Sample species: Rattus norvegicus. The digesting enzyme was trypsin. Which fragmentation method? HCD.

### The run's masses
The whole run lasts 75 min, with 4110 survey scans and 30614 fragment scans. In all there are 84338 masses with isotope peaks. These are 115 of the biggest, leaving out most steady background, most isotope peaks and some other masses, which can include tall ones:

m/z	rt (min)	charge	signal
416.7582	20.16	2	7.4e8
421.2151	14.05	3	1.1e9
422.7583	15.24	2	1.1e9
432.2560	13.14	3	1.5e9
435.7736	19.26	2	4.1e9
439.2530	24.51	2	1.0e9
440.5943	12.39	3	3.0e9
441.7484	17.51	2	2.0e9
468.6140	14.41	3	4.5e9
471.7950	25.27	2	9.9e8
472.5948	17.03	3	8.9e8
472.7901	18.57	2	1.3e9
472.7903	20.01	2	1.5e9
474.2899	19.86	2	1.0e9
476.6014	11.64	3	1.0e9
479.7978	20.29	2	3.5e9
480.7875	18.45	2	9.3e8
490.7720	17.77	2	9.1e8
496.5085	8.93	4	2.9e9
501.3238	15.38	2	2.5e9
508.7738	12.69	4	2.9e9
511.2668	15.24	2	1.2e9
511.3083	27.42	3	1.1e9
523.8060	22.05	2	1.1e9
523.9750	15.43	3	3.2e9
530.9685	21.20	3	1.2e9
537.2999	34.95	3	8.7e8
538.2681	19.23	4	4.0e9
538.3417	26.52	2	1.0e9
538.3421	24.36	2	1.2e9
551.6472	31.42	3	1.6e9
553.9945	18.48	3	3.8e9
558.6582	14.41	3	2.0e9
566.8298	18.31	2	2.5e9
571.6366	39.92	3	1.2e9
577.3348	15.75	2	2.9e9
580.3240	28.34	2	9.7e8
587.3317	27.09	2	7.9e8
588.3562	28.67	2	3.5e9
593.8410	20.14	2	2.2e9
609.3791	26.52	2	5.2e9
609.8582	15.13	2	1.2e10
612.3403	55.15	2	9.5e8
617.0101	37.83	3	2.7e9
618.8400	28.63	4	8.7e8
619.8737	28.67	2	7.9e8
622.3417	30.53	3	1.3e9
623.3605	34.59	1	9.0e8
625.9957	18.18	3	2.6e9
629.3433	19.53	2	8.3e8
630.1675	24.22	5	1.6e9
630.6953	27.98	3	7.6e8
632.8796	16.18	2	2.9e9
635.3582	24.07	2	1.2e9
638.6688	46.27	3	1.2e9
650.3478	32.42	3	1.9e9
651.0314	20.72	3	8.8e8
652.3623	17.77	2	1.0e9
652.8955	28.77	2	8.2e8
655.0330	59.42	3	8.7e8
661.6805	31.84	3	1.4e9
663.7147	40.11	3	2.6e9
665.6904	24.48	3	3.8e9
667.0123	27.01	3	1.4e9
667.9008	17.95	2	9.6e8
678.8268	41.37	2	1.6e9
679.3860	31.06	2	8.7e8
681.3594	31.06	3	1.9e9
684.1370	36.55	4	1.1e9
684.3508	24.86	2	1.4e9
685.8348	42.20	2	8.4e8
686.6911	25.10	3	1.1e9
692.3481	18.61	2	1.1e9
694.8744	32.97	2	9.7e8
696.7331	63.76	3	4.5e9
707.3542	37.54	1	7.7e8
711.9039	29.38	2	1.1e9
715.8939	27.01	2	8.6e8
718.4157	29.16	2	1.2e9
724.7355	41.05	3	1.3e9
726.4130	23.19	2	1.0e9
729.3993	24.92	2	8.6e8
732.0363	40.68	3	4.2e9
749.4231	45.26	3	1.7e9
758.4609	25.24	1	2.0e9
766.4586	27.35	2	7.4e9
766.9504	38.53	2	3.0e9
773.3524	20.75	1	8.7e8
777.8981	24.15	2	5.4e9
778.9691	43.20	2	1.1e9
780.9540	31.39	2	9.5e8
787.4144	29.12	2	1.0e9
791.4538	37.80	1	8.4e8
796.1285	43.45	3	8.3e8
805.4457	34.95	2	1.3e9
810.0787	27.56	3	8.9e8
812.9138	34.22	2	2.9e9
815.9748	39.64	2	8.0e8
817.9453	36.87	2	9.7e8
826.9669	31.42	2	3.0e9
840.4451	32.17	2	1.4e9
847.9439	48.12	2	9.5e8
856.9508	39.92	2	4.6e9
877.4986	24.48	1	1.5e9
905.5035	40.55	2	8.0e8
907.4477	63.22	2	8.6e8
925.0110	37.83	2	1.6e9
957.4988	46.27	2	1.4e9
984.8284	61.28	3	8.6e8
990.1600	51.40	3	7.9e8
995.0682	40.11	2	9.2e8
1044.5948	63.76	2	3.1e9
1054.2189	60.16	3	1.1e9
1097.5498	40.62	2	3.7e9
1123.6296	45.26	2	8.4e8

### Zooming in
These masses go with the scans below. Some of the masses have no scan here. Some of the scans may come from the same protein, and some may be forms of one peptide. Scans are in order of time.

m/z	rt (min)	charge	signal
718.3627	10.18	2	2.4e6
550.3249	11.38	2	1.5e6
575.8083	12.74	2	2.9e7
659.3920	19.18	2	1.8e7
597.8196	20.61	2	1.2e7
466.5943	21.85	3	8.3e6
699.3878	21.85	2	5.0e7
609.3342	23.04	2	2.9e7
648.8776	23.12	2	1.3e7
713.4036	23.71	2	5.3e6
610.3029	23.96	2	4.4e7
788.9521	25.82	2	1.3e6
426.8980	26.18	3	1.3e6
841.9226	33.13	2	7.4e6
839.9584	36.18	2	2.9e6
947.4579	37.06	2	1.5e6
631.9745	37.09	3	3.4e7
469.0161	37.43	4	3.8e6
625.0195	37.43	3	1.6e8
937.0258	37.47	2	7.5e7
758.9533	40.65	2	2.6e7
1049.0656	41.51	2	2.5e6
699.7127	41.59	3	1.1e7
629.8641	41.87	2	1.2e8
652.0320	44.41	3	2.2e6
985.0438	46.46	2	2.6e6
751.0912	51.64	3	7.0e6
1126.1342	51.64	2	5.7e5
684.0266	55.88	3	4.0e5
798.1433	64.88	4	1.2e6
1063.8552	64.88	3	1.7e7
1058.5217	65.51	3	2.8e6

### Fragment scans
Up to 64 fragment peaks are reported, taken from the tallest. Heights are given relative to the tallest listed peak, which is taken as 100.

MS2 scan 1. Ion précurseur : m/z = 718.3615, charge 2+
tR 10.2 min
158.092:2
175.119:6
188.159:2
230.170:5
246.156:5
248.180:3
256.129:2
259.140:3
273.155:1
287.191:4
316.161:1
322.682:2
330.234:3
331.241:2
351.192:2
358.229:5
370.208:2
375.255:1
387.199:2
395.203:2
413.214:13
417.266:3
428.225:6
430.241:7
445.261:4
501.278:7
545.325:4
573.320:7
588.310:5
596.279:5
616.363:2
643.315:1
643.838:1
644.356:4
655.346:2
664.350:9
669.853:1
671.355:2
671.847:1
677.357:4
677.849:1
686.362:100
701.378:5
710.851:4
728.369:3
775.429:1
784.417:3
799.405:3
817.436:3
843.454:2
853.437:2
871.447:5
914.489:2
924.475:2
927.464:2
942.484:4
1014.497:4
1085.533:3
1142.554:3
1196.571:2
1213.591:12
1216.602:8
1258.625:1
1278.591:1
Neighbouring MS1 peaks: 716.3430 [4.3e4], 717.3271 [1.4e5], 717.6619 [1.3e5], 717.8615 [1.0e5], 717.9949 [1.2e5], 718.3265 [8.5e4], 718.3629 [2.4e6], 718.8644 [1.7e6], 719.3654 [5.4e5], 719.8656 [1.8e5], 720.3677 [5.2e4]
Fragment ions:
- 686.362: parent-CH4SO²⁺
- 413.214: y4-NH3
- 430.241: y4
- 501.278: y5
- 573.320: b4
- 175.119: y1
- 701.378: b6
- 871.447: b8-CH4SO
- 230.170: tag ion
- 358.229: b2
- 588.310: y6
- 942.484: b9-CH4SO
- 445.261: b3
- 644.356: b5
- 545.325: a4
- 287.191: b1
- 1014.497: y11-CH4SO
- 784.417: b7-CH4SO
- 799.405: y9-CH4SO
- 728.369: y8-CH4SO
- 417.266: a3
- 1085.533: b10-H2O
- 330.234: a2
- 259.140: y2-NH3
- 1142.554: b11-H2O
- 256.129: SAP internal
- 616.363: a5
- 927.464: y10-CH4SO
- 158.092: y1-NH3
- 316.161: y3-NH3
Rank 1: [+229.1629]-GASQAGM[+15.9949]SAPGTR
Confidence in the match: near certain, 99%
Protein: Calponin-3 (Cnn3, P37397)

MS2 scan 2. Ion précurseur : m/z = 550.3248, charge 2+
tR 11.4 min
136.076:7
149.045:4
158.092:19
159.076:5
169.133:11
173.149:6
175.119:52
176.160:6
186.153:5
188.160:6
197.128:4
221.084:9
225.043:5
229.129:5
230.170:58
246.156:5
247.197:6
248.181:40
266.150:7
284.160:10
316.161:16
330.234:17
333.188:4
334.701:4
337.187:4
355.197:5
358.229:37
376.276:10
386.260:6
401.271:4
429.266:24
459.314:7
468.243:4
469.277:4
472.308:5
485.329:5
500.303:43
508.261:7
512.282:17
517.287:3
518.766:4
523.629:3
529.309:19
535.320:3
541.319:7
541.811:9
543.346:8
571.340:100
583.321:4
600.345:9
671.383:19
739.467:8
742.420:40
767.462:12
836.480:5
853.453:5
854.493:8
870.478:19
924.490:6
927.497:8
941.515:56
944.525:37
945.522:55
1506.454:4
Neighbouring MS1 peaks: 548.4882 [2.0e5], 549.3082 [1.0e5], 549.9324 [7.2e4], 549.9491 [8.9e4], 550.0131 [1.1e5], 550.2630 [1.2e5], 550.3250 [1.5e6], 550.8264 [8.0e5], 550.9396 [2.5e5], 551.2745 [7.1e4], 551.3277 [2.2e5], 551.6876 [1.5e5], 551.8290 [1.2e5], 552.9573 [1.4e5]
Fragment ions:
- 571.340: b4
- 230.170: tag ion
- 175.119: y1
- 500.303: b3
- 742.420: y8
- 358.229: b1
- 429.266: b2
- 671.383: y7
- 529.309: y5
- 158.092: y1-NH3
- 512.282: y5-NH3
- 330.234: a1
- 316.161: y3-NH3
- 767.462: b6
- 169.133: PV-CO internal
- 284.160: PVS internal
- 541.811: parent-NH3²⁺
- 600.345: y6
- 854.493: b7
- 543.346: a4
- 739.467: a6
- 541.319: parent-H2O²⁺
- 266.150: PVS-H2O internal
- 472.308: a3
- 836.480: b7-H2O
- 246.156: y2
- 229.129: y2-NH3
- 159.076: SA internal
- 355.197: APVS internal
- 333.188: y3
- 401.271: a2
- 197.128: PV internal
- 583.321: y6-NH3
Rank 1: [+229.1629]-QAAAPVSAR
Confidence in the match: near certain, 99%
Protein: WD repeat-containing protein 7 (Wdr7, Q9ERH3)

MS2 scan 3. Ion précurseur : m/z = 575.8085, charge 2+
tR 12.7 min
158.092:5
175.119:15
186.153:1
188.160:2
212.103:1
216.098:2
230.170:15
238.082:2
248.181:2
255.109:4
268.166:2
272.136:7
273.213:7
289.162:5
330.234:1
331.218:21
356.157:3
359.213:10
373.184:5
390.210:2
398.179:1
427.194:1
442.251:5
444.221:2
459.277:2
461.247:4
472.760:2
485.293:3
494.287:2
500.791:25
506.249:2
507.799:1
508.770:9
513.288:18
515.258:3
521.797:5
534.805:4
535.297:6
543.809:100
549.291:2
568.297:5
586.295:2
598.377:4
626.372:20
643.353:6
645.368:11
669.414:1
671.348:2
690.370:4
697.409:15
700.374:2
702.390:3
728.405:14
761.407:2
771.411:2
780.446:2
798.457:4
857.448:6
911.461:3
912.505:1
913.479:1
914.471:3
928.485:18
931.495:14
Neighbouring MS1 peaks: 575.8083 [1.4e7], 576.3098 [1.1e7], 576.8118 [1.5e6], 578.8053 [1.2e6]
Fragment ions:
- 543.809: parent-CH4SO²⁺
- 331.218: a1
- 626.372: b4-CH4SO
- 513.288: b3-CH4SO
- 175.119: y1
- 230.170: tag ion
- 697.409: b5-CH4SO
- 728.405: y7-CH4SO
- 645.368: y6
- 359.213: b1
- 272.136: y2-NH3
- 442.251: b2-CH4SO
- 289.162: y2
- 373.184: y3-NH3
- 158.092: y1-NH3
- 798.457: b6-CH4SO
- 690.370: b4
- 461.247: y4
- 506.249: b2
- 761.407: b5
- 390.210: y3
- 444.221: y4-NH3
- 549.291: a3
- 912.505: b7-CH4SO
Rank 1: [+229.1629]-EM[+15.9949]ALATNR
Confidence in the match: near certain, 99%
Protein: Vacuolar protein sorting 37C (Yeast) (Predicted) (Vps37c, M0R461)

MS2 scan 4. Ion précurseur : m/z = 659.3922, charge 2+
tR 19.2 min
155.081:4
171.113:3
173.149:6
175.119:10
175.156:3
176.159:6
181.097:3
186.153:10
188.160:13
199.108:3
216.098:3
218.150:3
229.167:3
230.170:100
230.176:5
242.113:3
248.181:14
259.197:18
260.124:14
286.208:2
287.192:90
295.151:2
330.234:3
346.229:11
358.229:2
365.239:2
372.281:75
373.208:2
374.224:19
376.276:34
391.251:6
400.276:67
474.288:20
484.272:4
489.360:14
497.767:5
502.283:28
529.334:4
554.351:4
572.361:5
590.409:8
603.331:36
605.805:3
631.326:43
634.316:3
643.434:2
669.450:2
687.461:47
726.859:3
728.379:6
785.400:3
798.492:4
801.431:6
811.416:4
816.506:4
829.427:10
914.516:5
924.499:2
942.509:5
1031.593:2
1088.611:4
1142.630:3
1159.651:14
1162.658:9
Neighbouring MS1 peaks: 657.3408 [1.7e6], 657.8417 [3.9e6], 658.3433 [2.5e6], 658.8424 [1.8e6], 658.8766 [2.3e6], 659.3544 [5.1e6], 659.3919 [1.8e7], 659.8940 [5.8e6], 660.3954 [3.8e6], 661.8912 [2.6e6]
Fragment ions:
- 230.170: tag ion
- 287.192: b1
- 687.461: y4
- 631.326: b4
- 603.331: a4
- 376.276: y1
- 502.283: b3
- 474.288: a3
- 374.224: b2
- 259.197: a1
- 489.360: y2
- 346.229: a2
- 829.427: b6
- 590.409: y3
- 801.431: a6
- 728.379: b5
- 942.509: b7
- 914.516: a7
- 798.492: y5-H2O
- 816.506: y5
- 484.272: b3-H2O
- 811.416: b6-H2O
- 216.098: SQ internal
- 199.108: PT internal
- 171.113: PT-CO internal
- 181.097: PT-H2O internal
- 669.450: y4-H2O
- 1031.593: y7
- 924.499: b7-H2O
Rank 1: [+229.1629]-GSQEPTLK[+229.1629]
Confidence in the match: near certain, 99%
Protein: F-actin monooxygenase (Mical3, A0A8I6A4K7)

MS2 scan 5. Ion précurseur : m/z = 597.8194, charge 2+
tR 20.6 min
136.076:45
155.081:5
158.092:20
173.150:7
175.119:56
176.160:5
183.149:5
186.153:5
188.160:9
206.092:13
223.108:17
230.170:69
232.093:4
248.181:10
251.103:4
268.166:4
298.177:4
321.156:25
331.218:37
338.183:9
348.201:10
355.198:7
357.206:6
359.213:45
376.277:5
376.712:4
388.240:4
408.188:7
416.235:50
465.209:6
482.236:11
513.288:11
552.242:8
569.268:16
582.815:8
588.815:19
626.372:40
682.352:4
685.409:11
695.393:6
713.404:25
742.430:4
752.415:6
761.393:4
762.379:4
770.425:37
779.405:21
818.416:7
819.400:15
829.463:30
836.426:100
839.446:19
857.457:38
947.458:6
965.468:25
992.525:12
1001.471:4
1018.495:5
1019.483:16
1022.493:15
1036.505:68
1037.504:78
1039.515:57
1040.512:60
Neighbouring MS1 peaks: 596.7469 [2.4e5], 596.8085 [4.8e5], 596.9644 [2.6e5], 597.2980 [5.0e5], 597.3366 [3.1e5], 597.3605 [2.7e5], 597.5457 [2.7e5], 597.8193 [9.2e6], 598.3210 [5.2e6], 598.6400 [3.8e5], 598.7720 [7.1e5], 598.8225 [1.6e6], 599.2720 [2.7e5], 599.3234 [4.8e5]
Fragment ions:
- 836.426: y8
- 230.170: tag ion
- 175.119: y1
- 416.235: b2
- 359.213: b1
- 136.076: Imm-Y
- 626.372: b4
- 857.457: b7
- 331.218: a1
- 770.425: b6
- 829.463: a7
- 713.404: b5
- 321.156: y2-NH3
- 779.405: y7
- 158.092: y1-NH3
- 588.815: parent-H2O²⁺
- 839.446: b7-H2O
- 223.108: SY-CO internal
- 569.268: y5
- 819.400: y8-NH3
- 482.236: y4
- 513.288: b3
- 685.409: a5
- 338.183: y2
- 552.242: y5-NH3
- 355.198: GPLS internal
- 408.188: y3-NH3
- 818.416: y8-H2O
- 752.415: b6-H2O
- 465.209: y4-NH3
- 695.393: b5-H2O
- 155.081: GP internal
- 742.430: a6
- 682.352: y6
- 762.379: y7-NH3
- 388.240: a2
- 298.177: PLS internal
- 268.166: GPL internal
- 232.093: SGS internal
- 761.393: y7-H2O
- 251.103: SY internal
Rank 1: [+229.1629]-EGPLSGSYR
Confidence in the match: near certain, 99%
Protein: Carbonic anhydrase 2 (Ca2, P27139)

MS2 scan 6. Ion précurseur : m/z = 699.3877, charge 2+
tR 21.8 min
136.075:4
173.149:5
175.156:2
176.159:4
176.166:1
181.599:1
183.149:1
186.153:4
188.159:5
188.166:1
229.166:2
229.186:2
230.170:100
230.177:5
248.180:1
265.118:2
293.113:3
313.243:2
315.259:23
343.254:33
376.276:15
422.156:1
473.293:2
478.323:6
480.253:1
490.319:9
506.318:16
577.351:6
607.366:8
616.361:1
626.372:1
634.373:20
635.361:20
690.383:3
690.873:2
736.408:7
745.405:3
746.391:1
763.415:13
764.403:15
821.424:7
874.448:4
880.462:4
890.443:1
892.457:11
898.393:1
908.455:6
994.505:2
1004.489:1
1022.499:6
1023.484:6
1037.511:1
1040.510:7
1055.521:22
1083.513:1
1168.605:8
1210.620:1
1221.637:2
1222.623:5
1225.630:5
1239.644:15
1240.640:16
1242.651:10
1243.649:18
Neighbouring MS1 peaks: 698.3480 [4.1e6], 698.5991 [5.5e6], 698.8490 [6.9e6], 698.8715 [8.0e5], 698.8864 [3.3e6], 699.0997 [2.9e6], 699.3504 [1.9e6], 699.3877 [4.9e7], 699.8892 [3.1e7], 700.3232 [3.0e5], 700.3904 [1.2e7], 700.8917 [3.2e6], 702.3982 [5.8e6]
Fragment ions:
- 230.170: tag ion
- 343.254: b1
- 315.259: a1
- 1055.521: y7
- 634.373: y4
- 635.361: b3
- 506.318: b2
- 376.276: y1
- 764.403: b4
- 763.415: y5
- 892.457: y6
- 490.319: y2
- 607.366: a3
- 736.408: a4
- 821.424: b5
- 478.323: a2
- 577.351: y3
- 908.455: b6
- 1022.499: b7
- 874.448: y6-H2O
- 136.075: Imm-Y
- 880.462: a6
- 745.405: y5-H2O
- 690.383: parent-H2O²⁺
- 293.113: YE internal
- 265.118: YE-CO internal
- 473.293: y2-NH3
- 690.873: parent-NH3²⁺
- 994.505: a7
- 1037.511: y7-H2O
- 422.156: YEE internal
- 1004.489: b7-H2O
- 616.361: y4-H2O
- 890.443: b6-H2O
- 746.391: b4-H2O
Rank 1: [+229.1629]-LYEEGSNK[+229.1629]
Confidence in the match: near certain, 99%
Protein: Proteasome subunit alpha type-3 (Psma3, P18422)

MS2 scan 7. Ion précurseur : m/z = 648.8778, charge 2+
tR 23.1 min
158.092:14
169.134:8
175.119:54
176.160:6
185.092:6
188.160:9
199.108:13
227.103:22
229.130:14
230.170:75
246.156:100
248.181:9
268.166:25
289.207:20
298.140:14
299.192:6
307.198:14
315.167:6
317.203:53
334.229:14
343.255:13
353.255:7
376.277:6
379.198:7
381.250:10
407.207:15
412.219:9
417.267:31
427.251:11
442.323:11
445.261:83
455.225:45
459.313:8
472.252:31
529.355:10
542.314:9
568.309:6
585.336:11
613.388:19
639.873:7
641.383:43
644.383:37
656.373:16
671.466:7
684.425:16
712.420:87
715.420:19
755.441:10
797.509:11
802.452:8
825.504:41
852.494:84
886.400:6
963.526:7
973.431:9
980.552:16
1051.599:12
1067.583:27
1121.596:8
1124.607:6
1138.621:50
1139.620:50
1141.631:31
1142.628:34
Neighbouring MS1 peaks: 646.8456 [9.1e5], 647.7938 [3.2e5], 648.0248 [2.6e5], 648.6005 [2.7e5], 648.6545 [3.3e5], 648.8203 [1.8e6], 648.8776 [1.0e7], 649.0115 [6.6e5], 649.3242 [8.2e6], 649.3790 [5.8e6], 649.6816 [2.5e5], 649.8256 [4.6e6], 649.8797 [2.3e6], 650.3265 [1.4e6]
Fragment ions:
- 246.156: y2
- 712.420: b5
- 852.494: y8
- 445.261: b2
- 230.170: tag ion
- 175.119: y1
- 317.203: b1
- 455.225: y4-NH3
- 641.383: b4
- 825.504: b6
- 417.267: a2
- 472.252: y4
- 268.166: PVA internal
- 227.103: PE internal
- 289.207: a1
- 613.388: a4
- 980.552: y9
- 684.425: a5
- 656.373: y6
- 229.130: y2-NH3
- 298.140: PEA internal
- 158.092: y1-NH3
- 199.108: PE-CO internal
- 1051.599: b8
- 427.251: b2-H2O
- 797.509: a6
- 585.336: y5
- 755.441: y7
- 381.250: PVAL internal
- 542.314: b3
- 639.873: parent-H2O²⁺
- 963.526: y9-NH3
- 568.309: y5-NH3
Rank 1: [+229.1629]-SQPVALPEAR
Confidence in the match: near certain, 99%
Protein: F-actin monooxygenase (Mical3, A0A8I6A4K7)

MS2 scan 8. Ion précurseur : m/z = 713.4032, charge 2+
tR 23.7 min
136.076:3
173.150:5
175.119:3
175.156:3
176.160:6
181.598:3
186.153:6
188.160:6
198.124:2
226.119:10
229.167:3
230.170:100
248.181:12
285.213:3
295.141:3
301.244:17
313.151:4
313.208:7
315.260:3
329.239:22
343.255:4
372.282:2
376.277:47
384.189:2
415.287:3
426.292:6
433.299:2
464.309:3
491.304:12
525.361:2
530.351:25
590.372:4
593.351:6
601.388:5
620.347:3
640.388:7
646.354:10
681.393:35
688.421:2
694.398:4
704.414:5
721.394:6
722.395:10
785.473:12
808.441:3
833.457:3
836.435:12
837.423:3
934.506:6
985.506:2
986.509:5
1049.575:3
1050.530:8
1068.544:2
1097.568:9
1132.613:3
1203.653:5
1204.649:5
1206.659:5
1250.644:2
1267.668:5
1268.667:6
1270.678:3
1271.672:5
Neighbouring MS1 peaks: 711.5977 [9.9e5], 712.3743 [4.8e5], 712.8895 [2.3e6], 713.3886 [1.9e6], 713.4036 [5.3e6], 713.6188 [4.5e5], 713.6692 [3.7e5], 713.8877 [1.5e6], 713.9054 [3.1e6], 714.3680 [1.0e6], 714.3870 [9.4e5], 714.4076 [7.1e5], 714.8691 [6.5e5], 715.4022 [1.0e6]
Fragment ions:
- 230.170: tag ion
- 376.277: y1
- 329.239: b1
- 301.244: a1
- 836.435: b5
- 491.304: y2
- 722.395: b4
- 1097.568: y7
- 1050.530: b7
- 593.351: b3
- 934.506: y6
- 704.414: y4
- 590.372: y3
- 694.398: a4
- 833.457: y5
- 808.441: a5
- 464.309: a2
- 136.076: Imm-Y
Rank 1: [+229.1629]-VYTENVDK[+229.1629]
Confidence in the match: near certain, 99%
Protein: Extended synaptotagmin 2 (Esyt2, A0ABK0L8J3)

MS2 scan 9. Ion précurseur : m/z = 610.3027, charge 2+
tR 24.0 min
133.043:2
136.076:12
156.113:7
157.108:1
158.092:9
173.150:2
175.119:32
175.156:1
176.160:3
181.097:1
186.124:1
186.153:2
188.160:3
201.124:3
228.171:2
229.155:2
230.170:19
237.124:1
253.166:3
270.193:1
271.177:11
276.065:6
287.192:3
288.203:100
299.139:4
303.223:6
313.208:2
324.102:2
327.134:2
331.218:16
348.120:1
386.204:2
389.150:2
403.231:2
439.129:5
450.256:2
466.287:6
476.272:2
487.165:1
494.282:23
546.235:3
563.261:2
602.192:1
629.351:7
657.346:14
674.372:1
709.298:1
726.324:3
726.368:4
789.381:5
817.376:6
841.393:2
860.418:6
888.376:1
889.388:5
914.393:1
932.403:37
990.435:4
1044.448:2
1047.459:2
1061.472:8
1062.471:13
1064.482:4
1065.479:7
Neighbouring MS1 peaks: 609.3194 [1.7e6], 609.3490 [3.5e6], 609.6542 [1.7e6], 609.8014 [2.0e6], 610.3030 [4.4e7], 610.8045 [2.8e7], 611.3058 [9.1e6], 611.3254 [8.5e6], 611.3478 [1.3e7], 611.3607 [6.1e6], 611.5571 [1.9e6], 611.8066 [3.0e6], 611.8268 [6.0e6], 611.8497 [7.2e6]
Fragment ions:
- 288.203: y2
- 932.403: b5
- 175.119: y1
- 494.282: b2
- 230.170: tag ion
- 331.218: b1
- 657.346: b3
- 136.076: Imm-Y
- 271.177: y2-NH3
- 158.092: y1-NH3
- 629.351: a3
- 466.287: a2
- 303.223: a1
- 817.376: b4
- 276.065: C[+57.0215]D internal
- 439.129: YC[+57.0215]D internal
- 789.381: a4
- 889.388: y6
- 299.139: YY-CO internal
- 726.324: y5
- 546.235: y4-NH3
- 133.043: Imm-C(cam)
- 476.272: b2-H2O
- 389.150: C[+57.0215]DL internal
- 386.204: y3-NH3
- 324.102: YC[+57.0215] internal
- 563.261: y4
- 403.231: y3
- 327.134: YY internal
- 602.192: YYC[+57.0215]D internal
- 270.193: y2-H2O
- 157.108: y1-H2O
- 914.393: b5-H2O
- 709.298: y5-NH3
- 487.165: YYC[+57.0215] internal
Rank 1: [+229.1629]-TYYC[+57.0215]DLR
Confidence in the match: near certain, 99%
Protein: Mitochondrial carrier 2 (Mtch2, A0A8I6AK45)

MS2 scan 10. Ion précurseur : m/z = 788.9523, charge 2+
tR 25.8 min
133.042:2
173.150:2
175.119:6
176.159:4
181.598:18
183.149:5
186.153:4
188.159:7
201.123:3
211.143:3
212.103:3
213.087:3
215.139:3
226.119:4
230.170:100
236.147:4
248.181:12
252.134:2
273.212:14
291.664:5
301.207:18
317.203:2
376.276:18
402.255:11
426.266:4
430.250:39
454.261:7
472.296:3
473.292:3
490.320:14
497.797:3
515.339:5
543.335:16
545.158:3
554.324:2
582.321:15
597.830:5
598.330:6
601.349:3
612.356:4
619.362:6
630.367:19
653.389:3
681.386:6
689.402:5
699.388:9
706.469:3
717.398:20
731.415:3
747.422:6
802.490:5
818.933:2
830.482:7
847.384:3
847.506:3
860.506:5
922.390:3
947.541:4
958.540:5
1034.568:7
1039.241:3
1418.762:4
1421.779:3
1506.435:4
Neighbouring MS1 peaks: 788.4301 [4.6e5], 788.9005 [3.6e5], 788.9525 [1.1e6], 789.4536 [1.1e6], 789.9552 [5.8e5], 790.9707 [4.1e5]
Fragment ions:
- 230.170: tag ion
- 430.250: b2
- 717.398: b5
- 630.367: b4
- 301.207: b1
- 376.276: y1
- 543.335: b3
- 273.212: a1
- 490.320: y2
- 402.255: a2
- 699.388: b5-H2O
- 830.482: b6
- 1034.568: y7
- 747.422: y4
- 619.362: y3
- 860.506: y5
- 958.540: b7
- 515.339: a3
- 802.490: a6
- 689.402: a5
- 947.541: y6
- 612.356: b4-H2O
- 201.123: IS internal
- 473.292: y2-NH3
- 601.349: y3-H2O
Rank 1: [+229.1629]-AEISSIQENK[+229.1629]
Confidence in the match: near certain, 99%
Protein: Ankycorbin (Rai14, Q5U312)

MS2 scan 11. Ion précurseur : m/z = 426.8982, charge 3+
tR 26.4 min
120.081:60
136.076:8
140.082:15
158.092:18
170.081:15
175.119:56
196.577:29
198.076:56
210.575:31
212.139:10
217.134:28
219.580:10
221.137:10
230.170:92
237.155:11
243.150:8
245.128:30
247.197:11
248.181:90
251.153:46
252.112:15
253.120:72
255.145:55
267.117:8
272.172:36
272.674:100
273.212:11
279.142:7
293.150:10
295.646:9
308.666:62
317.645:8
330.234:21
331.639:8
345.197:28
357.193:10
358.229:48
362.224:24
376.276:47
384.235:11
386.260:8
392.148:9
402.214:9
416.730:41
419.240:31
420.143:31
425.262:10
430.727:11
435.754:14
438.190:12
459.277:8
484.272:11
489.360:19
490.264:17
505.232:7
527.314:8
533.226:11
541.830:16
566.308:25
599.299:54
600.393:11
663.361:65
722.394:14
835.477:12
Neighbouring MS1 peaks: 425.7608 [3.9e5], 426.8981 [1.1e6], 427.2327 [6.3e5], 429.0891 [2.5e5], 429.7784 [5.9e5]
Fragment ions:
- 230.170: tag ion
- 663.361: y5
- 308.666: b3²⁺
- 120.081: Imm-F
- 175.119: y1
- 255.145: y2-NH3
- 599.299: b3-NH3
- 251.153: b2²⁺
- 272.172: y2
- 419.240: y3
- 345.197: b1
- 566.308: y4
- 158.092: y1-NH3
- 484.272: b2-NH3
- 430.727: b5²⁺
- 357.193: b4²⁺
- 402.214: y3-NH3
Rank 1: [+229.1629]-DRDPFFPR
Confidence in the match: near certain, 99%
Protein: non-specific serine/threonine protein kinase (rCG_54042, A6JB87)

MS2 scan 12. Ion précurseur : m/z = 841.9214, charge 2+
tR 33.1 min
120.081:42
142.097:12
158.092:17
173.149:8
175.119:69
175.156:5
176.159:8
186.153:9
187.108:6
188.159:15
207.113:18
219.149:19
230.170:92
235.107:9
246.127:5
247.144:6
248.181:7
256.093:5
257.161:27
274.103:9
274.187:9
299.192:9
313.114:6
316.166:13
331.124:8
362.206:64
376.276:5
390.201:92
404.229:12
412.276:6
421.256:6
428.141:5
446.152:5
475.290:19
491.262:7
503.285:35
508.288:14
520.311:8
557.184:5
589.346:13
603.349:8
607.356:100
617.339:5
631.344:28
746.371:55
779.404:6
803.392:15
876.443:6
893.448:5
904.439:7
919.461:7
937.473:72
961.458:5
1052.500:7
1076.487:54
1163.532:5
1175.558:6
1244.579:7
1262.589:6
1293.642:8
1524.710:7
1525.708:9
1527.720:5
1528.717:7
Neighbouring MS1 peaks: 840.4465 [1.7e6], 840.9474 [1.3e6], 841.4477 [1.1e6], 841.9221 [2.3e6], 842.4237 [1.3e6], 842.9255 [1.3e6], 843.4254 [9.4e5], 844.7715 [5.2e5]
Fragment ions:
- 607.356: y5
- 230.170: tag ion
- 390.201: b1
- 937.473: y9
- 175.119: y1
- 362.206: a1
- 746.371: b4
- 1076.487: b8
- 120.081: Imm-F
- 503.285: b2
- 631.344: b3
- 257.161: y2-NH3
- 475.290: a2
- 219.149: FV-CO internal
- 207.113: SF-CO internal
- 158.092: y1-NH3
- 803.392: b5
- 508.288: y4
- 589.346: y5-H2O
- 404.229: y3-NH3
- 274.103: DGT internal
- 274.187: y2
- 235.107: SF internal
- 1293.642: y12
- 331.124: DGTG internal
- 603.349: a3
- 1052.500: y10
- 919.461: y9-H2O
- 1244.579: b10-H2O
- 491.262: y4-NH3
- 904.439: b6
- 421.256: y3
- 1175.558: b9
- 1262.589: b10
- 187.108: VS internal
- 779.404: y7
- 247.144: FV internal
- 876.443: a6
- 1163.532: y11-NH3
- 961.458: b7
- 256.093: DGT-H2O internal
Rank 1: [+229.1629]-C[+57.0215]LQDGTGDVSFVR
Confidence in the match: near certain, 99%
Protein: Inhibitor of carbonic anhydrase (Inhca, A0ABK0LXQ3)

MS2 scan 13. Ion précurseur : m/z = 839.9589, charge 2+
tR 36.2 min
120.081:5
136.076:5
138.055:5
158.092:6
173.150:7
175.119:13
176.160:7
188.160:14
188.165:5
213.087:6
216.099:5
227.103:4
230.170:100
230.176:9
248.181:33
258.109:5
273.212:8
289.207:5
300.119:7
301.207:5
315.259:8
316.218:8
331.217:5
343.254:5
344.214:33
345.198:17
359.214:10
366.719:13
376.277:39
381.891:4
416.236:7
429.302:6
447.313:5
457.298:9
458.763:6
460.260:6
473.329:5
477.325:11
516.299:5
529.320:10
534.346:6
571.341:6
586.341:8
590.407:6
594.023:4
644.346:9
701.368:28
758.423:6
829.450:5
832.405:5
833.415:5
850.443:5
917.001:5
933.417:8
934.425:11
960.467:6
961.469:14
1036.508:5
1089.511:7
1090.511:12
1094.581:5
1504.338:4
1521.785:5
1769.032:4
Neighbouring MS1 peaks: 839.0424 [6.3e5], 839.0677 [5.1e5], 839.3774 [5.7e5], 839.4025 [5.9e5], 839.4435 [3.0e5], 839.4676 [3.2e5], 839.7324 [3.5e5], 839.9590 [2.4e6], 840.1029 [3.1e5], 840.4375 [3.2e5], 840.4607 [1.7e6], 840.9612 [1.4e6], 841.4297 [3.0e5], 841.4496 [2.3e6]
Fragment ions:
- 230.170: tag ion
- 376.277: y1
- 345.198: b1
- 529.320: b3
- 644.346: b4
- 933.417: b6
- 416.236: b2
- 534.346: y3
- 429.302: y2-H2O
- 447.313: y2
Rank 1: [+229.1629]-DALDC[+57.0215]EIVSAK[+229.1629]
Confidence in the match: near certain, 99%
Protein: Adenylyl cyclase-associated protein 2 (Cap2, P52481)

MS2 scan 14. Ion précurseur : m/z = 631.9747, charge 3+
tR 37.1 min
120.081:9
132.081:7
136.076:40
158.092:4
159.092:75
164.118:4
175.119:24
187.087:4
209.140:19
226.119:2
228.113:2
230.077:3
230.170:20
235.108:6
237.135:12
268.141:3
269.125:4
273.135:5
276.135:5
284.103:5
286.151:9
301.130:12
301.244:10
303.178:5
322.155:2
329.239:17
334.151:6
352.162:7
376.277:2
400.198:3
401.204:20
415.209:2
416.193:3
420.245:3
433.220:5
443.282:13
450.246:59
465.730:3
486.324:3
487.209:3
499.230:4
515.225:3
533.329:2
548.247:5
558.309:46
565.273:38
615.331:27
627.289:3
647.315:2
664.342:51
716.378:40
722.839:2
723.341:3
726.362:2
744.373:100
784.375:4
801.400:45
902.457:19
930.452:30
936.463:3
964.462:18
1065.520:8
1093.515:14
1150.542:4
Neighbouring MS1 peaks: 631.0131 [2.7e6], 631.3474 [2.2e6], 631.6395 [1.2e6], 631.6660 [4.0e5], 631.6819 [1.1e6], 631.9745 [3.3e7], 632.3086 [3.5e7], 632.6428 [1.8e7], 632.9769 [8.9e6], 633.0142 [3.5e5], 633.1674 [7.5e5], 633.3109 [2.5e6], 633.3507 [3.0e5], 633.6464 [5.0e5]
Fragment ions:
- 744.373: b5
- 159.092: Imm-W
- 450.246: y3
- 664.342: y5
- 558.309: b3
- 801.400: y6
- 136.076: Imm-Y
- 716.378: a5
- 565.273: y4
- 930.452: b6
- 615.331: b4
- 175.119: y1
- 401.204: y6²⁺
- 230.170: tag ion
- 902.457: a6
- 209.140: HV-CO internal
- 964.462: y7
- 329.239: b1
- 1093.515: b7
- 443.282: b2
- 237.135: HV internal
- 301.130: YH internal
- 301.244: a1
- 120.081: Imm-F
- 286.151: y2-NH3
- 1065.520: a7
- 352.162: HVD internal
- 433.220: y3-NH3
- 273.135: YH-CO internal
- 276.135: FQ internal
- 303.178: y2
- 548.247: y4-NH3
- 158.092: y1-NH3
- 784.375: y6-NH3
- 1150.542: y8
- 499.230: HVDF internal
- 487.209: WYH internal
- 400.198: YHV internal
- 723.341: b10²⁺ iso1
- 230.077: ND internal
- 515.225: YHVD internal
- 722.839: b10²⁺
- 647.315: y5-NH3
- 726.362: b5-H2O
Rank 1: [+229.1629]-VNDGEWYHVDFQR
Confidence in the match: near certain, 99%
Protein: Neurexin-1 (Nrxn1, Q63372)

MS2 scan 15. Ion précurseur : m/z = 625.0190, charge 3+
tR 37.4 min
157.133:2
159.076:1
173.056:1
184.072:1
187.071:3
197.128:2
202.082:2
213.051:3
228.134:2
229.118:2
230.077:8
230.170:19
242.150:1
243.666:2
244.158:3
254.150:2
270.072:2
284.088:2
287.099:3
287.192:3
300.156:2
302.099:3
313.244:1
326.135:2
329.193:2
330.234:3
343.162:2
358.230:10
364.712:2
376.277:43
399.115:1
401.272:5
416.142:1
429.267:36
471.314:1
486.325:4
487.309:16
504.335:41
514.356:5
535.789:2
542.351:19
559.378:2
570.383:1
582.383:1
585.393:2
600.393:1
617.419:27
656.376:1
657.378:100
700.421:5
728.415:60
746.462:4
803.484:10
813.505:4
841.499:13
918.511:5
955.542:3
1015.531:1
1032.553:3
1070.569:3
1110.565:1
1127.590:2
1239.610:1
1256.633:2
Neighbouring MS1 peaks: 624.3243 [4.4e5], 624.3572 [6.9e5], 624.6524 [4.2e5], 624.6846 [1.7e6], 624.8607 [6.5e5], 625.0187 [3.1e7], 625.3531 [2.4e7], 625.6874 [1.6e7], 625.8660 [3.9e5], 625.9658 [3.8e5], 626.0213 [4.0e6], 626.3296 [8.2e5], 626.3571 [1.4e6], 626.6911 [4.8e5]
Fragment ions:
- 657.378: b5
- 728.415: b6
- 376.277: y1
- 504.335: y2
- 429.267: b3
- 617.419: y3
- 230.170: tag ion
- 542.351: b4
- 487.309: y2-NH3
- 841.499: b7
- 358.230: b2
- 803.484: y5
- 230.077: ND internal
- 700.421: a6
- 401.272: a3
- 918.511: y6
- 514.356: a4
- 486.325: y2-H2O
- 746.462: y4
- 813.505: a7
- 1032.553: y7
- 955.542: b8
- 330.234: a2
- 287.099: NDG internal
- 244.158: y2-NH3²⁺
- 302.099: DGE internal
- 287.192: b1
- 1070.569: b9
- 187.071: DA internal
- 229.118: ID internal
- 228.134: LN internal
- 300.156: AID internal
- 343.162: LND internal
- 1256.633: b11
- 284.088: DGE-H2O internal
- 1127.590: b10
- 202.082: ND-CO internal
- 416.142: NDGE internal
- 159.076: DA-CO internal
- 1015.531: y7-NH3
- 242.150: LQ internal
- 600.393: y3-NH3
- 1110.565: b10-NH3
- 173.056: DG internal
- 1239.610: b11-NH3
Rank 1: [+229.1629]-GAAIDALNDGELQK[+229.1629]
Confidence in the match: near certain, 99%
Protein: Hsc70-interacting protein (St13, P50503)

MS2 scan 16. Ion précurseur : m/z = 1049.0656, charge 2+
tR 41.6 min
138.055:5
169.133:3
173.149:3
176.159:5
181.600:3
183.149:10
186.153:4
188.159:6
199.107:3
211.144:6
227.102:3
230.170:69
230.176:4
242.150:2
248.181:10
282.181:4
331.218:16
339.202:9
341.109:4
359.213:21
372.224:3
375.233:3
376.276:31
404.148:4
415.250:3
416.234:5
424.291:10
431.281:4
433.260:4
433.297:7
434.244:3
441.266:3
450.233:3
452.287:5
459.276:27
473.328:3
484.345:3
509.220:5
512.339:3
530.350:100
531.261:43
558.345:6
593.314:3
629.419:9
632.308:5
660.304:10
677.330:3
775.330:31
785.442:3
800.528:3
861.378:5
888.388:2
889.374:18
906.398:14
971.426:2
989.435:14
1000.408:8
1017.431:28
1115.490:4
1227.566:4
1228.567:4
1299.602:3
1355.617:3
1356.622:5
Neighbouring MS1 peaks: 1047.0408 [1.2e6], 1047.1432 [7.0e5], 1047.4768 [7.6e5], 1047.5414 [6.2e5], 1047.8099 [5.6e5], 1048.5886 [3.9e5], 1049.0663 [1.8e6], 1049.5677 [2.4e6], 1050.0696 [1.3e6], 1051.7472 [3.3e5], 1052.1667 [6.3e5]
Fragment ions:
- 530.350: y3
- 230.170: tag ion
- 531.261: b3
- 775.330: b5
- 376.276: y1
- 1017.431: b7
- 359.213: b1
- 889.374: b6
- 331.218: a1
- 989.435: a7
- 183.149: PL-CO internal
- 660.304: b4
- 629.419: y4
- 339.202: QPL internal
- 1000.408: b7-NH3
- 433.297: y2
- 211.144: PL internal
- 416.234: b2
- 452.287: PLAGL internal
- 632.308: a4
- 861.378: a6
- 1228.567: b9 iso1
- 1227.566: b9
- 282.181: PLA internal
- 512.339: y3-H2O
- 1355.617: b11
- 242.150: LAG internal
Rank 1: [+229.1629]-EGDEDNQPLAGLVPGK[+229.1629]
Confidence in the match: near certain, 99%
Protein: Protein PALS1 (Pals1, B4F7E7)

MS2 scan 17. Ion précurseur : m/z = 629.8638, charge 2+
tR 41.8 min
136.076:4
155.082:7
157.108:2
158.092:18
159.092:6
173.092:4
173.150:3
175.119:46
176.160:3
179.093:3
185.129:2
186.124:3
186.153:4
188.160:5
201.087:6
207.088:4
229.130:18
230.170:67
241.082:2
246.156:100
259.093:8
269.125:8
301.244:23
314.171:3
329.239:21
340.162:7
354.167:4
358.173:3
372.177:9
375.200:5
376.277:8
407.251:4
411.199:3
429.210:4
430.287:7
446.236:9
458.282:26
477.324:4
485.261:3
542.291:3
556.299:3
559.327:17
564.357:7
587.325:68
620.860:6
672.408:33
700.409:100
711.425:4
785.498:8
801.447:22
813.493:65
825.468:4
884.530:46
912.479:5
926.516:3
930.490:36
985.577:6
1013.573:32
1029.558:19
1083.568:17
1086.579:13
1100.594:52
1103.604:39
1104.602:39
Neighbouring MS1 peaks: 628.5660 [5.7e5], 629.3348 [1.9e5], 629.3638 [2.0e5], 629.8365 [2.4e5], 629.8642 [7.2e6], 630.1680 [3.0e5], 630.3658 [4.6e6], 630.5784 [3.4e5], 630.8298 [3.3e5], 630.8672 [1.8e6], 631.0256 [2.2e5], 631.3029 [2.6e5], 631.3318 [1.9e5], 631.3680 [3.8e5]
Fragment ions:
- 246.156: y2
- 700.409: b4
- 587.325: b3
- 230.170: tag ion
- 813.493: b5
- 884.530: b6
- 175.119: y1
- 930.490: y8
- 672.408: y6
- 1013.573: b7
- 458.282: b2
- 301.244: a1
- 801.447: y7
- 329.239: b1
- 158.092: y1-NH3
- 229.130: y2-NH3
- 372.177: EEL internal
- 446.236: y4
- 785.498: a5
- 259.093: EE internal
- 430.287: a2
- 620.860: parent-H2O²⁺
- 985.577: a7
- 201.087: AE internal
- 375.200: y3
- 912.479: y8-H2O
- 354.167: EEL-H2O internal
- 429.210: y4-NH3
- 173.092: AE-CO internal
- 358.173: y3-NH3
- 485.261: EELL internal
- 314.171: LAE internal
- 542.291: y5-NH3
- 157.108: y1-H2O
- 241.082: EE-H2O internal
- 185.129: LA internal
Rank 1: [+229.1629]-VEELLAEAR
Confidence in the match: near certain, 99%
Protein: Galactokinase (Galk1, A0A8I6ARU6)

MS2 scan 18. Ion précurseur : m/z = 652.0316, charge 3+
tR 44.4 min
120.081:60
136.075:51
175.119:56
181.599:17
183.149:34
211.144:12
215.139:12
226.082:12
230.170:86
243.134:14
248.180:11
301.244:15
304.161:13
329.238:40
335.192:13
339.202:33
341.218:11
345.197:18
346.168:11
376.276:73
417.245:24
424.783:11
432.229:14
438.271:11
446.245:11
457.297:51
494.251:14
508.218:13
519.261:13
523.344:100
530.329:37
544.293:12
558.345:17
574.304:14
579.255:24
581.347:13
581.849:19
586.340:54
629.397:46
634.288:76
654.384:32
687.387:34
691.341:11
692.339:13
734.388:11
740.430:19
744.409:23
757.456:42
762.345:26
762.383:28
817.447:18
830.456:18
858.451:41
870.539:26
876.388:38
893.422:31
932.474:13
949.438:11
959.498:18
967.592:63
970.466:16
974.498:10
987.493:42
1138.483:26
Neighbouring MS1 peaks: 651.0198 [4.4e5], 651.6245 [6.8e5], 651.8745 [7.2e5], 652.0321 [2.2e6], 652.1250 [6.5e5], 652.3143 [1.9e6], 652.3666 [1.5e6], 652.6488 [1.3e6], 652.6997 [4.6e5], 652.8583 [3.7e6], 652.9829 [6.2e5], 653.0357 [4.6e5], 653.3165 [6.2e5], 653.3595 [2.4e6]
Fragment ions:
- 230.170: tag ion
- 967.592: y8
- 175.119: y1
- 586.340: b3
- 457.297: b2
- 629.397: y5
- 757.456: y6
- 987.493: b7
- 858.451: b6
- 329.238: b1
- 530.329: y4
- 687.387: b4
- 339.202: PLQ internal
- 870.539: y7
- 417.245: y3
- 744.409: b5
- 740.430: y6-NH3
- 830.456: a6
- 959.498: a7
- 558.345: a3
- 970.466: b7-NH3
- 301.244: a1
- 304.161: y2
- 438.271: PLQV internal
- 341.218: LQV internal
Rank 1: [+229.1629]-VQETGNEPLQVLIER
Confidence in the match: near certain, 99%
Protein: A-kinase anchoring protein 9 (Akap9, A0A0G2K548)

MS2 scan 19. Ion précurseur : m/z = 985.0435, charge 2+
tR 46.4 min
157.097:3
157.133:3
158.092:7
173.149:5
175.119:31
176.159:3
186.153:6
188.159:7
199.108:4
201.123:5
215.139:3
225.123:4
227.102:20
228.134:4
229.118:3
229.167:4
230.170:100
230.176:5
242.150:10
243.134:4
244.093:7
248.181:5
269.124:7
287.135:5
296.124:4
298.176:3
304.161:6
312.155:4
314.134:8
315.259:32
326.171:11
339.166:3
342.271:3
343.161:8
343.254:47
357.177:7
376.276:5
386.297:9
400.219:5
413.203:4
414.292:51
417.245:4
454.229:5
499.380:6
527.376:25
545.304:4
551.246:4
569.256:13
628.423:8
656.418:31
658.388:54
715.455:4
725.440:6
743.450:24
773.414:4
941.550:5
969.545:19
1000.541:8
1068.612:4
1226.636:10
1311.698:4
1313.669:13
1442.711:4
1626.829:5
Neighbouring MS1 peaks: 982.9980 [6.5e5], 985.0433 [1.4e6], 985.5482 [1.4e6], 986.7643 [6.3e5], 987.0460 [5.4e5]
Fragment ions:
- 230.170: tag ion
- 658.388: y5
- 414.292: b2
- 343.254: b1
- 315.259: a1
- 175.119: y1
- 656.418: b4
- 527.376: b3
- 743.450: b5
- 227.102: PE internal
- 969.545: b7
- 569.256: PEVQD internal
- 1313.669: y11
- 326.171: PEV internal
- 1226.636: y10
- 242.150: LQ internal
- 386.297: a2
- 628.423: a4
- 343.161: VQD internal
- 1000.541: y8
- 314.134: ESP internal
- 244.093: QD internal
- 357.177: EVQ internal
- 158.092: y1-NH3
- 725.440: b5-H2O
- 304.161: y2
- 499.380: a3
- 454.229: PEVQ internal
- 400.219: y3-NH3
- 1626.829: y14
- 941.550: a7
- 287.135: y2-NH3
- 201.123: EV-CO internal
- 1068.612: b8
- 715.455: a5
- 1442.711: y12
- 243.134: LE internal
- 1311.698: b10
- 417.245: y3
- 225.123: LE-H2O internal
- 296.124: ESP-H2O internal
- 228.134: VQ internal
- 545.304: y4
- 773.414: y6
- 413.203: SPEV internal
- 199.108: PE-CO internal
- 229.118: EV internal
- 215.139: LE-CO internal
- 339.166: EVQ-H2O internal
Rank 1: [+229.1629]-LALESPEVQDLQLER
Confidence in the match: near certain, 99%
Protein: Vacuolar protein sorting 37C (Yeast) (Predicted) (Vps37c, M0R461)

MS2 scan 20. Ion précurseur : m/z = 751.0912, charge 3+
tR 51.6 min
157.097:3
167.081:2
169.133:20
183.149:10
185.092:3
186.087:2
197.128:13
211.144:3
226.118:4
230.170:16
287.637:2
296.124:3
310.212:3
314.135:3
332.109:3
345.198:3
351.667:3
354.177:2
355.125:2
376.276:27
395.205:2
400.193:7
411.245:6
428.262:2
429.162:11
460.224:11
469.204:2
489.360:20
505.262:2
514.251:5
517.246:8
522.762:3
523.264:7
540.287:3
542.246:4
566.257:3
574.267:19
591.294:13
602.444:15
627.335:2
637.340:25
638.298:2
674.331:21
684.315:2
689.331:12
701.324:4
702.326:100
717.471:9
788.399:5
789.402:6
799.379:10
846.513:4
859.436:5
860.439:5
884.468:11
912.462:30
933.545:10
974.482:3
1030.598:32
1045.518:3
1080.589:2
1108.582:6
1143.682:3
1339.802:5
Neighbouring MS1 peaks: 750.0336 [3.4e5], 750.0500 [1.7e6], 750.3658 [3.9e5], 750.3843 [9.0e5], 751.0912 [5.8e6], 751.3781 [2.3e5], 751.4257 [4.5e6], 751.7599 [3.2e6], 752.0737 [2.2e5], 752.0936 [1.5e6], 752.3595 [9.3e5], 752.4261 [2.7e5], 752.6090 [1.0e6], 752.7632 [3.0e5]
Fragment ions:
- 702.326: b5
- 1030.598: y7
- 912.462: b7
- 376.276: y1
- 674.331: a5
- 169.133: PV-CO internal
- 489.360: y2
- 574.267: b4
- 230.170: tag ion
- 602.444: y3
- 197.128: PV internal
- 884.468: a7
- 460.224: b2
- 429.162: PSED internal
- 933.545: y6
- 799.379: b6
- 183.149: PL-CO internal
- 717.471: y4
- 517.246: b3
- 1108.582: b9
- 1339.802: y10
- 846.513: y5
- 226.118: QP internal
- 542.246: PSEDL internal
- 211.144: PL internal
- 1143.682: y8
- 345.198: b1
- 310.212: LPV internal
- 157.097: PS-CO internal
- 185.092: PS internal
- 332.109: SED internal
- 296.124: PSE-H2O internal
- 314.135: PSE internal
- 1080.589: a9
- 684.315: b5-H2O
- 186.087: GQ internal
- 167.081: PS-H2O internal
Rank 1: [+229.1629]-DDGGQPLPVLPSEDLLK[+229.1629]
Confidence in the match: near certain, 99%
Protein: A-kinase anchoring protein 9 (Akap9, A0A0G2K548)

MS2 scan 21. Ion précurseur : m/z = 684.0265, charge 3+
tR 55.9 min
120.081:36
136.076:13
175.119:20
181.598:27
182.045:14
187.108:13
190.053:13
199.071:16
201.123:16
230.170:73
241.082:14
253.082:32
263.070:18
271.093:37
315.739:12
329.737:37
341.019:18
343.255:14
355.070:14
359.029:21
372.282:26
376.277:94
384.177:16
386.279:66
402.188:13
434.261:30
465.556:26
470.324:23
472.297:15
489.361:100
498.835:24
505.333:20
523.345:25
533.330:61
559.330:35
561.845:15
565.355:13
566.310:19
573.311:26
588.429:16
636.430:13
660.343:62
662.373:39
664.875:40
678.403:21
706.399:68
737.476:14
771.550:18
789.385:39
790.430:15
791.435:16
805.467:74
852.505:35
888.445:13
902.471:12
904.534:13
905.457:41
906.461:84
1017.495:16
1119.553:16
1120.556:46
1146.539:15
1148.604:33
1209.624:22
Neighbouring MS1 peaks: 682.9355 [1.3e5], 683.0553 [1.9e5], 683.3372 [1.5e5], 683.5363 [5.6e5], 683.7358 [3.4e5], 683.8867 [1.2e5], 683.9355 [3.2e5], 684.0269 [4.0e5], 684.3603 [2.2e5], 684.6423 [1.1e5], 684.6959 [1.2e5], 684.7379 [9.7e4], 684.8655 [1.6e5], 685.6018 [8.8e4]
Fragment ions:
- 805.467: b5
- 230.170: tag ion
- 706.399: b4
- 660.343: y6
- 789.385: y7
- 120.081: Imm-F
- 559.330: b3
- 1148.604: b8
- 573.311: y5
- 678.403: a4
- 175.119: y1
- 1017.495: y9
- 1146.539: y10
- 472.297: b2
- 343.255: b1
- 904.534: b6
- 902.471: y8
Rank 1: [+229.1629]-IESFVVEDIESGVQNR
Confidence in the match: near certain, 99%
Protein: RNA helicase (Rig1, A0A8I6GKW7)

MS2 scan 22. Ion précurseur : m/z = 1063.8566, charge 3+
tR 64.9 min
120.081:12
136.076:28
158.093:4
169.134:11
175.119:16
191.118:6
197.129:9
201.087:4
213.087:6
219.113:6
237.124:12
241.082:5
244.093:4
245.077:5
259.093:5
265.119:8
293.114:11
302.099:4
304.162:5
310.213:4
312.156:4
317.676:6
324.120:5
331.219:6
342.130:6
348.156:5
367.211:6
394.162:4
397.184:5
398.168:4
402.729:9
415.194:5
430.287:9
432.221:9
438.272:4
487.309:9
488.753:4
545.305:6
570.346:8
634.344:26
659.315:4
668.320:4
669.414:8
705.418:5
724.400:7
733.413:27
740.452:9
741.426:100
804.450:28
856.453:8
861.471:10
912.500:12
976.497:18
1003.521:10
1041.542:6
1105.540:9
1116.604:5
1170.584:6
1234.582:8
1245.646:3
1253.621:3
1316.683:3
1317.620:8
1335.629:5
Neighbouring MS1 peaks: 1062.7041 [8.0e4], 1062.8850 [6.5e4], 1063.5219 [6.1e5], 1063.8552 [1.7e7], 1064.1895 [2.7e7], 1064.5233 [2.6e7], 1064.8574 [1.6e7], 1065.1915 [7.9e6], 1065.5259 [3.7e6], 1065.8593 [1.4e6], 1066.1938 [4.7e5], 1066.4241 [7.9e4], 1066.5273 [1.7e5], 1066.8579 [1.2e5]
Fragment ions:
- 741.426: y6
- 136.076: Imm-Y
- 804.450: b6
- 733.413: b5
- 634.344: b4
- 976.497: b8
- 175.119: y1
- 912.500: b8-CH4SO
- 237.124: TY-CO internal
- 120.081: Imm-F
- 293.114: YE internal
- 169.134: PV-CO internal
- 861.471: b7
- 1003.521: y8
- 1105.540: b9
- 432.221: y3
- 197.129: PV internal
- 430.287: b2
- 740.452: b6-CH4SO
- 487.309: b3
- 856.453: y7
- 570.346: b4-CH4SO
- 1234.582: b10
- 1317.620: b11-H2O
- 265.119: TY internal
- 669.414: b5-CH4SO
- 724.400: y6-NH3
- 331.219: b1
- 1170.584: b10-CH4SO
- 219.113: FA internal
- 545.305: y4
- 213.087: DP internal
- 191.118: FA-CO internal
- 1041.542: b9-CH4SO
- 705.418: a5
- 415.194: y3-NH3
- 1116.604: y9
- 259.093: EE internal
- 304.162: y2
- 241.082: EE-H2O internal
- 245.077: DE internal
- 348.156: FAE internal
- 1335.629: b11
- 312.156: DPV internal
- 310.213: PVI internal
- 394.162: ETY internal
- 201.087: AE internal
- 158.093: y1-NH3
- 244.093: AGD internal
- 438.272: PVIQ internal
- 302.099: GDE internal
- 1245.646: y10
- 1316.683: y11
Rank 1: [+229.1629]-TVGM[+15.9949]VAGDEETYEVFAELFDPVIQER
Confidence in the match: near certain, 99%
Protein: Creatine kinase U-type, mitochondrial (Ckmt1, Q5BJT9)

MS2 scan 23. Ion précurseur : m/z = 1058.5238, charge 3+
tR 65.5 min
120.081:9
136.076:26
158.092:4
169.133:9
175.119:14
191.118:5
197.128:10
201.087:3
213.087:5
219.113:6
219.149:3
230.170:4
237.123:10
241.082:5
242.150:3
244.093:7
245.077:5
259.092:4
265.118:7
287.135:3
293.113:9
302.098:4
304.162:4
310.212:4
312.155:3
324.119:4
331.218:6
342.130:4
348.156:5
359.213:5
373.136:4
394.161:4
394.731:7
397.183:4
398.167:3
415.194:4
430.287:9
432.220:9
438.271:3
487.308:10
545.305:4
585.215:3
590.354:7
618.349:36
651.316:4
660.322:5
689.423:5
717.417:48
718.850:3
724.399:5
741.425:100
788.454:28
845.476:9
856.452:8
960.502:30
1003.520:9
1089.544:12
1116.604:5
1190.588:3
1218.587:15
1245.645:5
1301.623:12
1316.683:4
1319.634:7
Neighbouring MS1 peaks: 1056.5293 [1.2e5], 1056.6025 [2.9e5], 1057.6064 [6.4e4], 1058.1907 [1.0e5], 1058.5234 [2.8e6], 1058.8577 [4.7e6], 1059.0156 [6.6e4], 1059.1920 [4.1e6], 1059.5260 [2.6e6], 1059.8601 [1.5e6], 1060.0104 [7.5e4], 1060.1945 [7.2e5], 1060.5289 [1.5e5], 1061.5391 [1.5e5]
Against scan 22, the neutral mass is about 16.00 Da lighter. Shared peaks include that scan's y3, y4, y6, y7, y8, y9, y10 and y11. Moved by the same mass: scan 22's b4 to 618.349, b5 to 717.417, b6 to 788.454, b7 to 845.476, b8 to 960.502.
Fragment ions:
- 741.425: y6
- 717.417: b5
- 618.349: b4
- 960.502: b8
- 788.454: b6
- 136.076: Imm-Y
- 1218.587: b10
- 175.119: y1
- 1089.544: b9
- 1301.623: b11-H2O
- 237.123: TY-CO internal
- 487.308: b3
- 197.128: PV internal
- 845.476: b7
- 293.113: YE internal
- 120.081: Imm-F
- 1003.520: y8
- 430.287: b2
- 432.220: y3
- 169.133: PV-CO internal
- 856.452: y7
- 1319.634: b11
- 265.118: TY internal
- 590.354: a4
- 244.093: AGD internal
- 331.218: b1
- 219.113: FA internal
- 1116.604: y9
- 689.423: a5
- 191.118: FA-CO internal
- 241.082: EE-H2O internal
- 724.399: y6-NH3
- 245.077: DE internal
- 1245.645: y10
- 213.087: DP internal
- 348.156: FAE internal
- 545.305: y4
- 259.092: EE internal
- 304.162: y2
- 415.194: y3-NH3
- 310.212: PVI internal
- 373.136: AGDE internal
- 302.098: GDE internal
- 1316.683: y11
- 230.170: tag ion
- 394.161: ETY internal
- 158.092: y1-NH3
- 312.155: DPV internal
- 201.087: AE internal
- 242.150: IQ internal
- 287.135: y2-NH3
- 438.271: PVIQ internal
- 1190.588: a10
Rank 1: [+229.1629]-TVGMVAGDEETYEVFAELFDPVIQER
Confidence in the match: near certain, 99%
Protein: Creatine kinase U-type, mitochondrial (Ckmt1, Q5BJT9)

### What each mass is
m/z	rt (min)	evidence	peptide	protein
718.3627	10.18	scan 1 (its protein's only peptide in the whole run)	[+229.1629]-GASQAGM[+15.9949]SAPGTR	Cnn3 (rests on one peptide)
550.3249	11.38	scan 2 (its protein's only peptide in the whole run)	[+229.1629]-QAAAPVSAR	Wdr7 (rests on one peptide)
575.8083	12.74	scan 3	[+229.1629]-EM[+15.9949]ALATNR	Vps37c
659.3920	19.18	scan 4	[+229.1629]-GSQEPTLK[+229.1629]	Mical3
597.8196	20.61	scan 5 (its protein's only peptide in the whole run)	[+229.1629]-EGPLSGSYR	Ca2 (rests on one peptide)
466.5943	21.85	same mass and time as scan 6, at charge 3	[+229.1629]-LYEEGSNK[+229.1629]	Psma3
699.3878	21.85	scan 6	[+229.1629]-LYEEGSNK[+229.1629]	Psma3
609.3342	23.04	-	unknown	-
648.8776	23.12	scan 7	[+229.1629]-SQPVALPEAR	Mical3
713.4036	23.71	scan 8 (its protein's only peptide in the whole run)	[+229.1629]-VYTENVDK[+229.1629]	Esyt2 (rests on one peptide)
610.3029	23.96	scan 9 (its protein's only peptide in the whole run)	[+229.1629]-TYYC[+57.0215]DLR	Mtch2 (rests on one peptide)
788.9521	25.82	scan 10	[+229.1629]-AEISSIQENK[+229.1629]	Rai14
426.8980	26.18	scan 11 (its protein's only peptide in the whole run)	[+229.1629]-DRDPFFPR	non-specific serine/threonine protein kinase (A6JB87) (rests on one peptide)
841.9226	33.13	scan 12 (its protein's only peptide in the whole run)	[+229.1629]-C[+57.0215]LQDGTGDVSFVR	Inhca (rests on one peptide)
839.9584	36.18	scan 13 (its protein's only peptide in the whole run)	[+229.1629]-DALDC[+57.0215]EIVSAK[+229.1629]	Cap2 (rests on one peptide)
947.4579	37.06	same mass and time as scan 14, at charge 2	[+229.1629]-VNDGEWYHVDFQR	Nrxn1
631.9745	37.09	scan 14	[+229.1629]-VNDGEWYHVDFQR	Nrxn1
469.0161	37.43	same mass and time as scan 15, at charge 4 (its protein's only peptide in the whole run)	[+229.1629]-GAAIDALNDGELQK[+229.1629]	St13 (rests on one peptide)
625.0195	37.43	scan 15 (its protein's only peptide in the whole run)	[+229.1629]-GAAIDALNDGELQK[+229.1629]	St13 (rests on one peptide)
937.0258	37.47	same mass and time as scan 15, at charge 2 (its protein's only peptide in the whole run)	[+229.1629]-GAAIDALNDGELQK[+229.1629]	St13 (rests on one peptide)
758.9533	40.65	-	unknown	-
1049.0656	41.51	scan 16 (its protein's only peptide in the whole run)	[+229.1629]-EGDEDNQPLAGLVPGK[+229.1629]	Pals1 (rests on one peptide)
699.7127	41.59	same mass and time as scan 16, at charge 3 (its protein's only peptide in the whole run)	[+229.1629]-EGDEDNQPLAGLVPGK[+229.1629]	Pals1 (rests on one peptide)
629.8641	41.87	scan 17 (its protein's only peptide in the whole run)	[+229.1629]-VEELLAEAR	Galk1 (rests on one peptide)
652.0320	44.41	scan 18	[+229.1629]-VQETGNEPLQVLIER	Akap9
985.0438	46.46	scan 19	[+229.1629]-LALESPEVQDLQLER	Vps37c
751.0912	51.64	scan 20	[+229.1629]-DDGGQPLPVLPSEDLLK[+229.1629]	Akap9
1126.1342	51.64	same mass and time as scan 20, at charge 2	[+229.1629]-DDGGQPLPVLPSEDLLK[+229.1629]	Akap9
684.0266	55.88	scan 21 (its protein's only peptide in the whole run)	[+229.1629]-IESFVVEDIESGVQNR	Rig1 (rests on one peptide)
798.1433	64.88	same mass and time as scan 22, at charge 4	[+229.1629]-TVGM[+15.9949]VAGDEETYEVFAELFDPVIQER	Ckmt1
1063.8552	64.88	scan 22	[+229.1629]-TVGM[+15.9949]VAGDEETYEVFAELFDPVIQER	Ckmt1
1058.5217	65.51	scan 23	[+229.1629]-TVGMVAGDEETYEVFAELFDPVIQER	Ckmt1

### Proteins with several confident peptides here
- Scans 3 and 19: 2 peptides of Vacuolar protein sorting 37C (Yeast) (Predicted) (Vps37c, M0R461). These scans cover residues 25-47 of its 353 residues.
- Scans 4 and 7: 2 peptides of F-actin monooxygenase (Mical3, A0A8I6A4K7). These scans cover residues 1425-1434 and 1854-1861 of its 2200 residues.
- Scans 18 and 20: 2 peptides of A-kinase anchoring protein 9 (Akap9, A0A0G2K548). These scans cover residues 1140-1154 and 3273-3289 of its 3847 residues.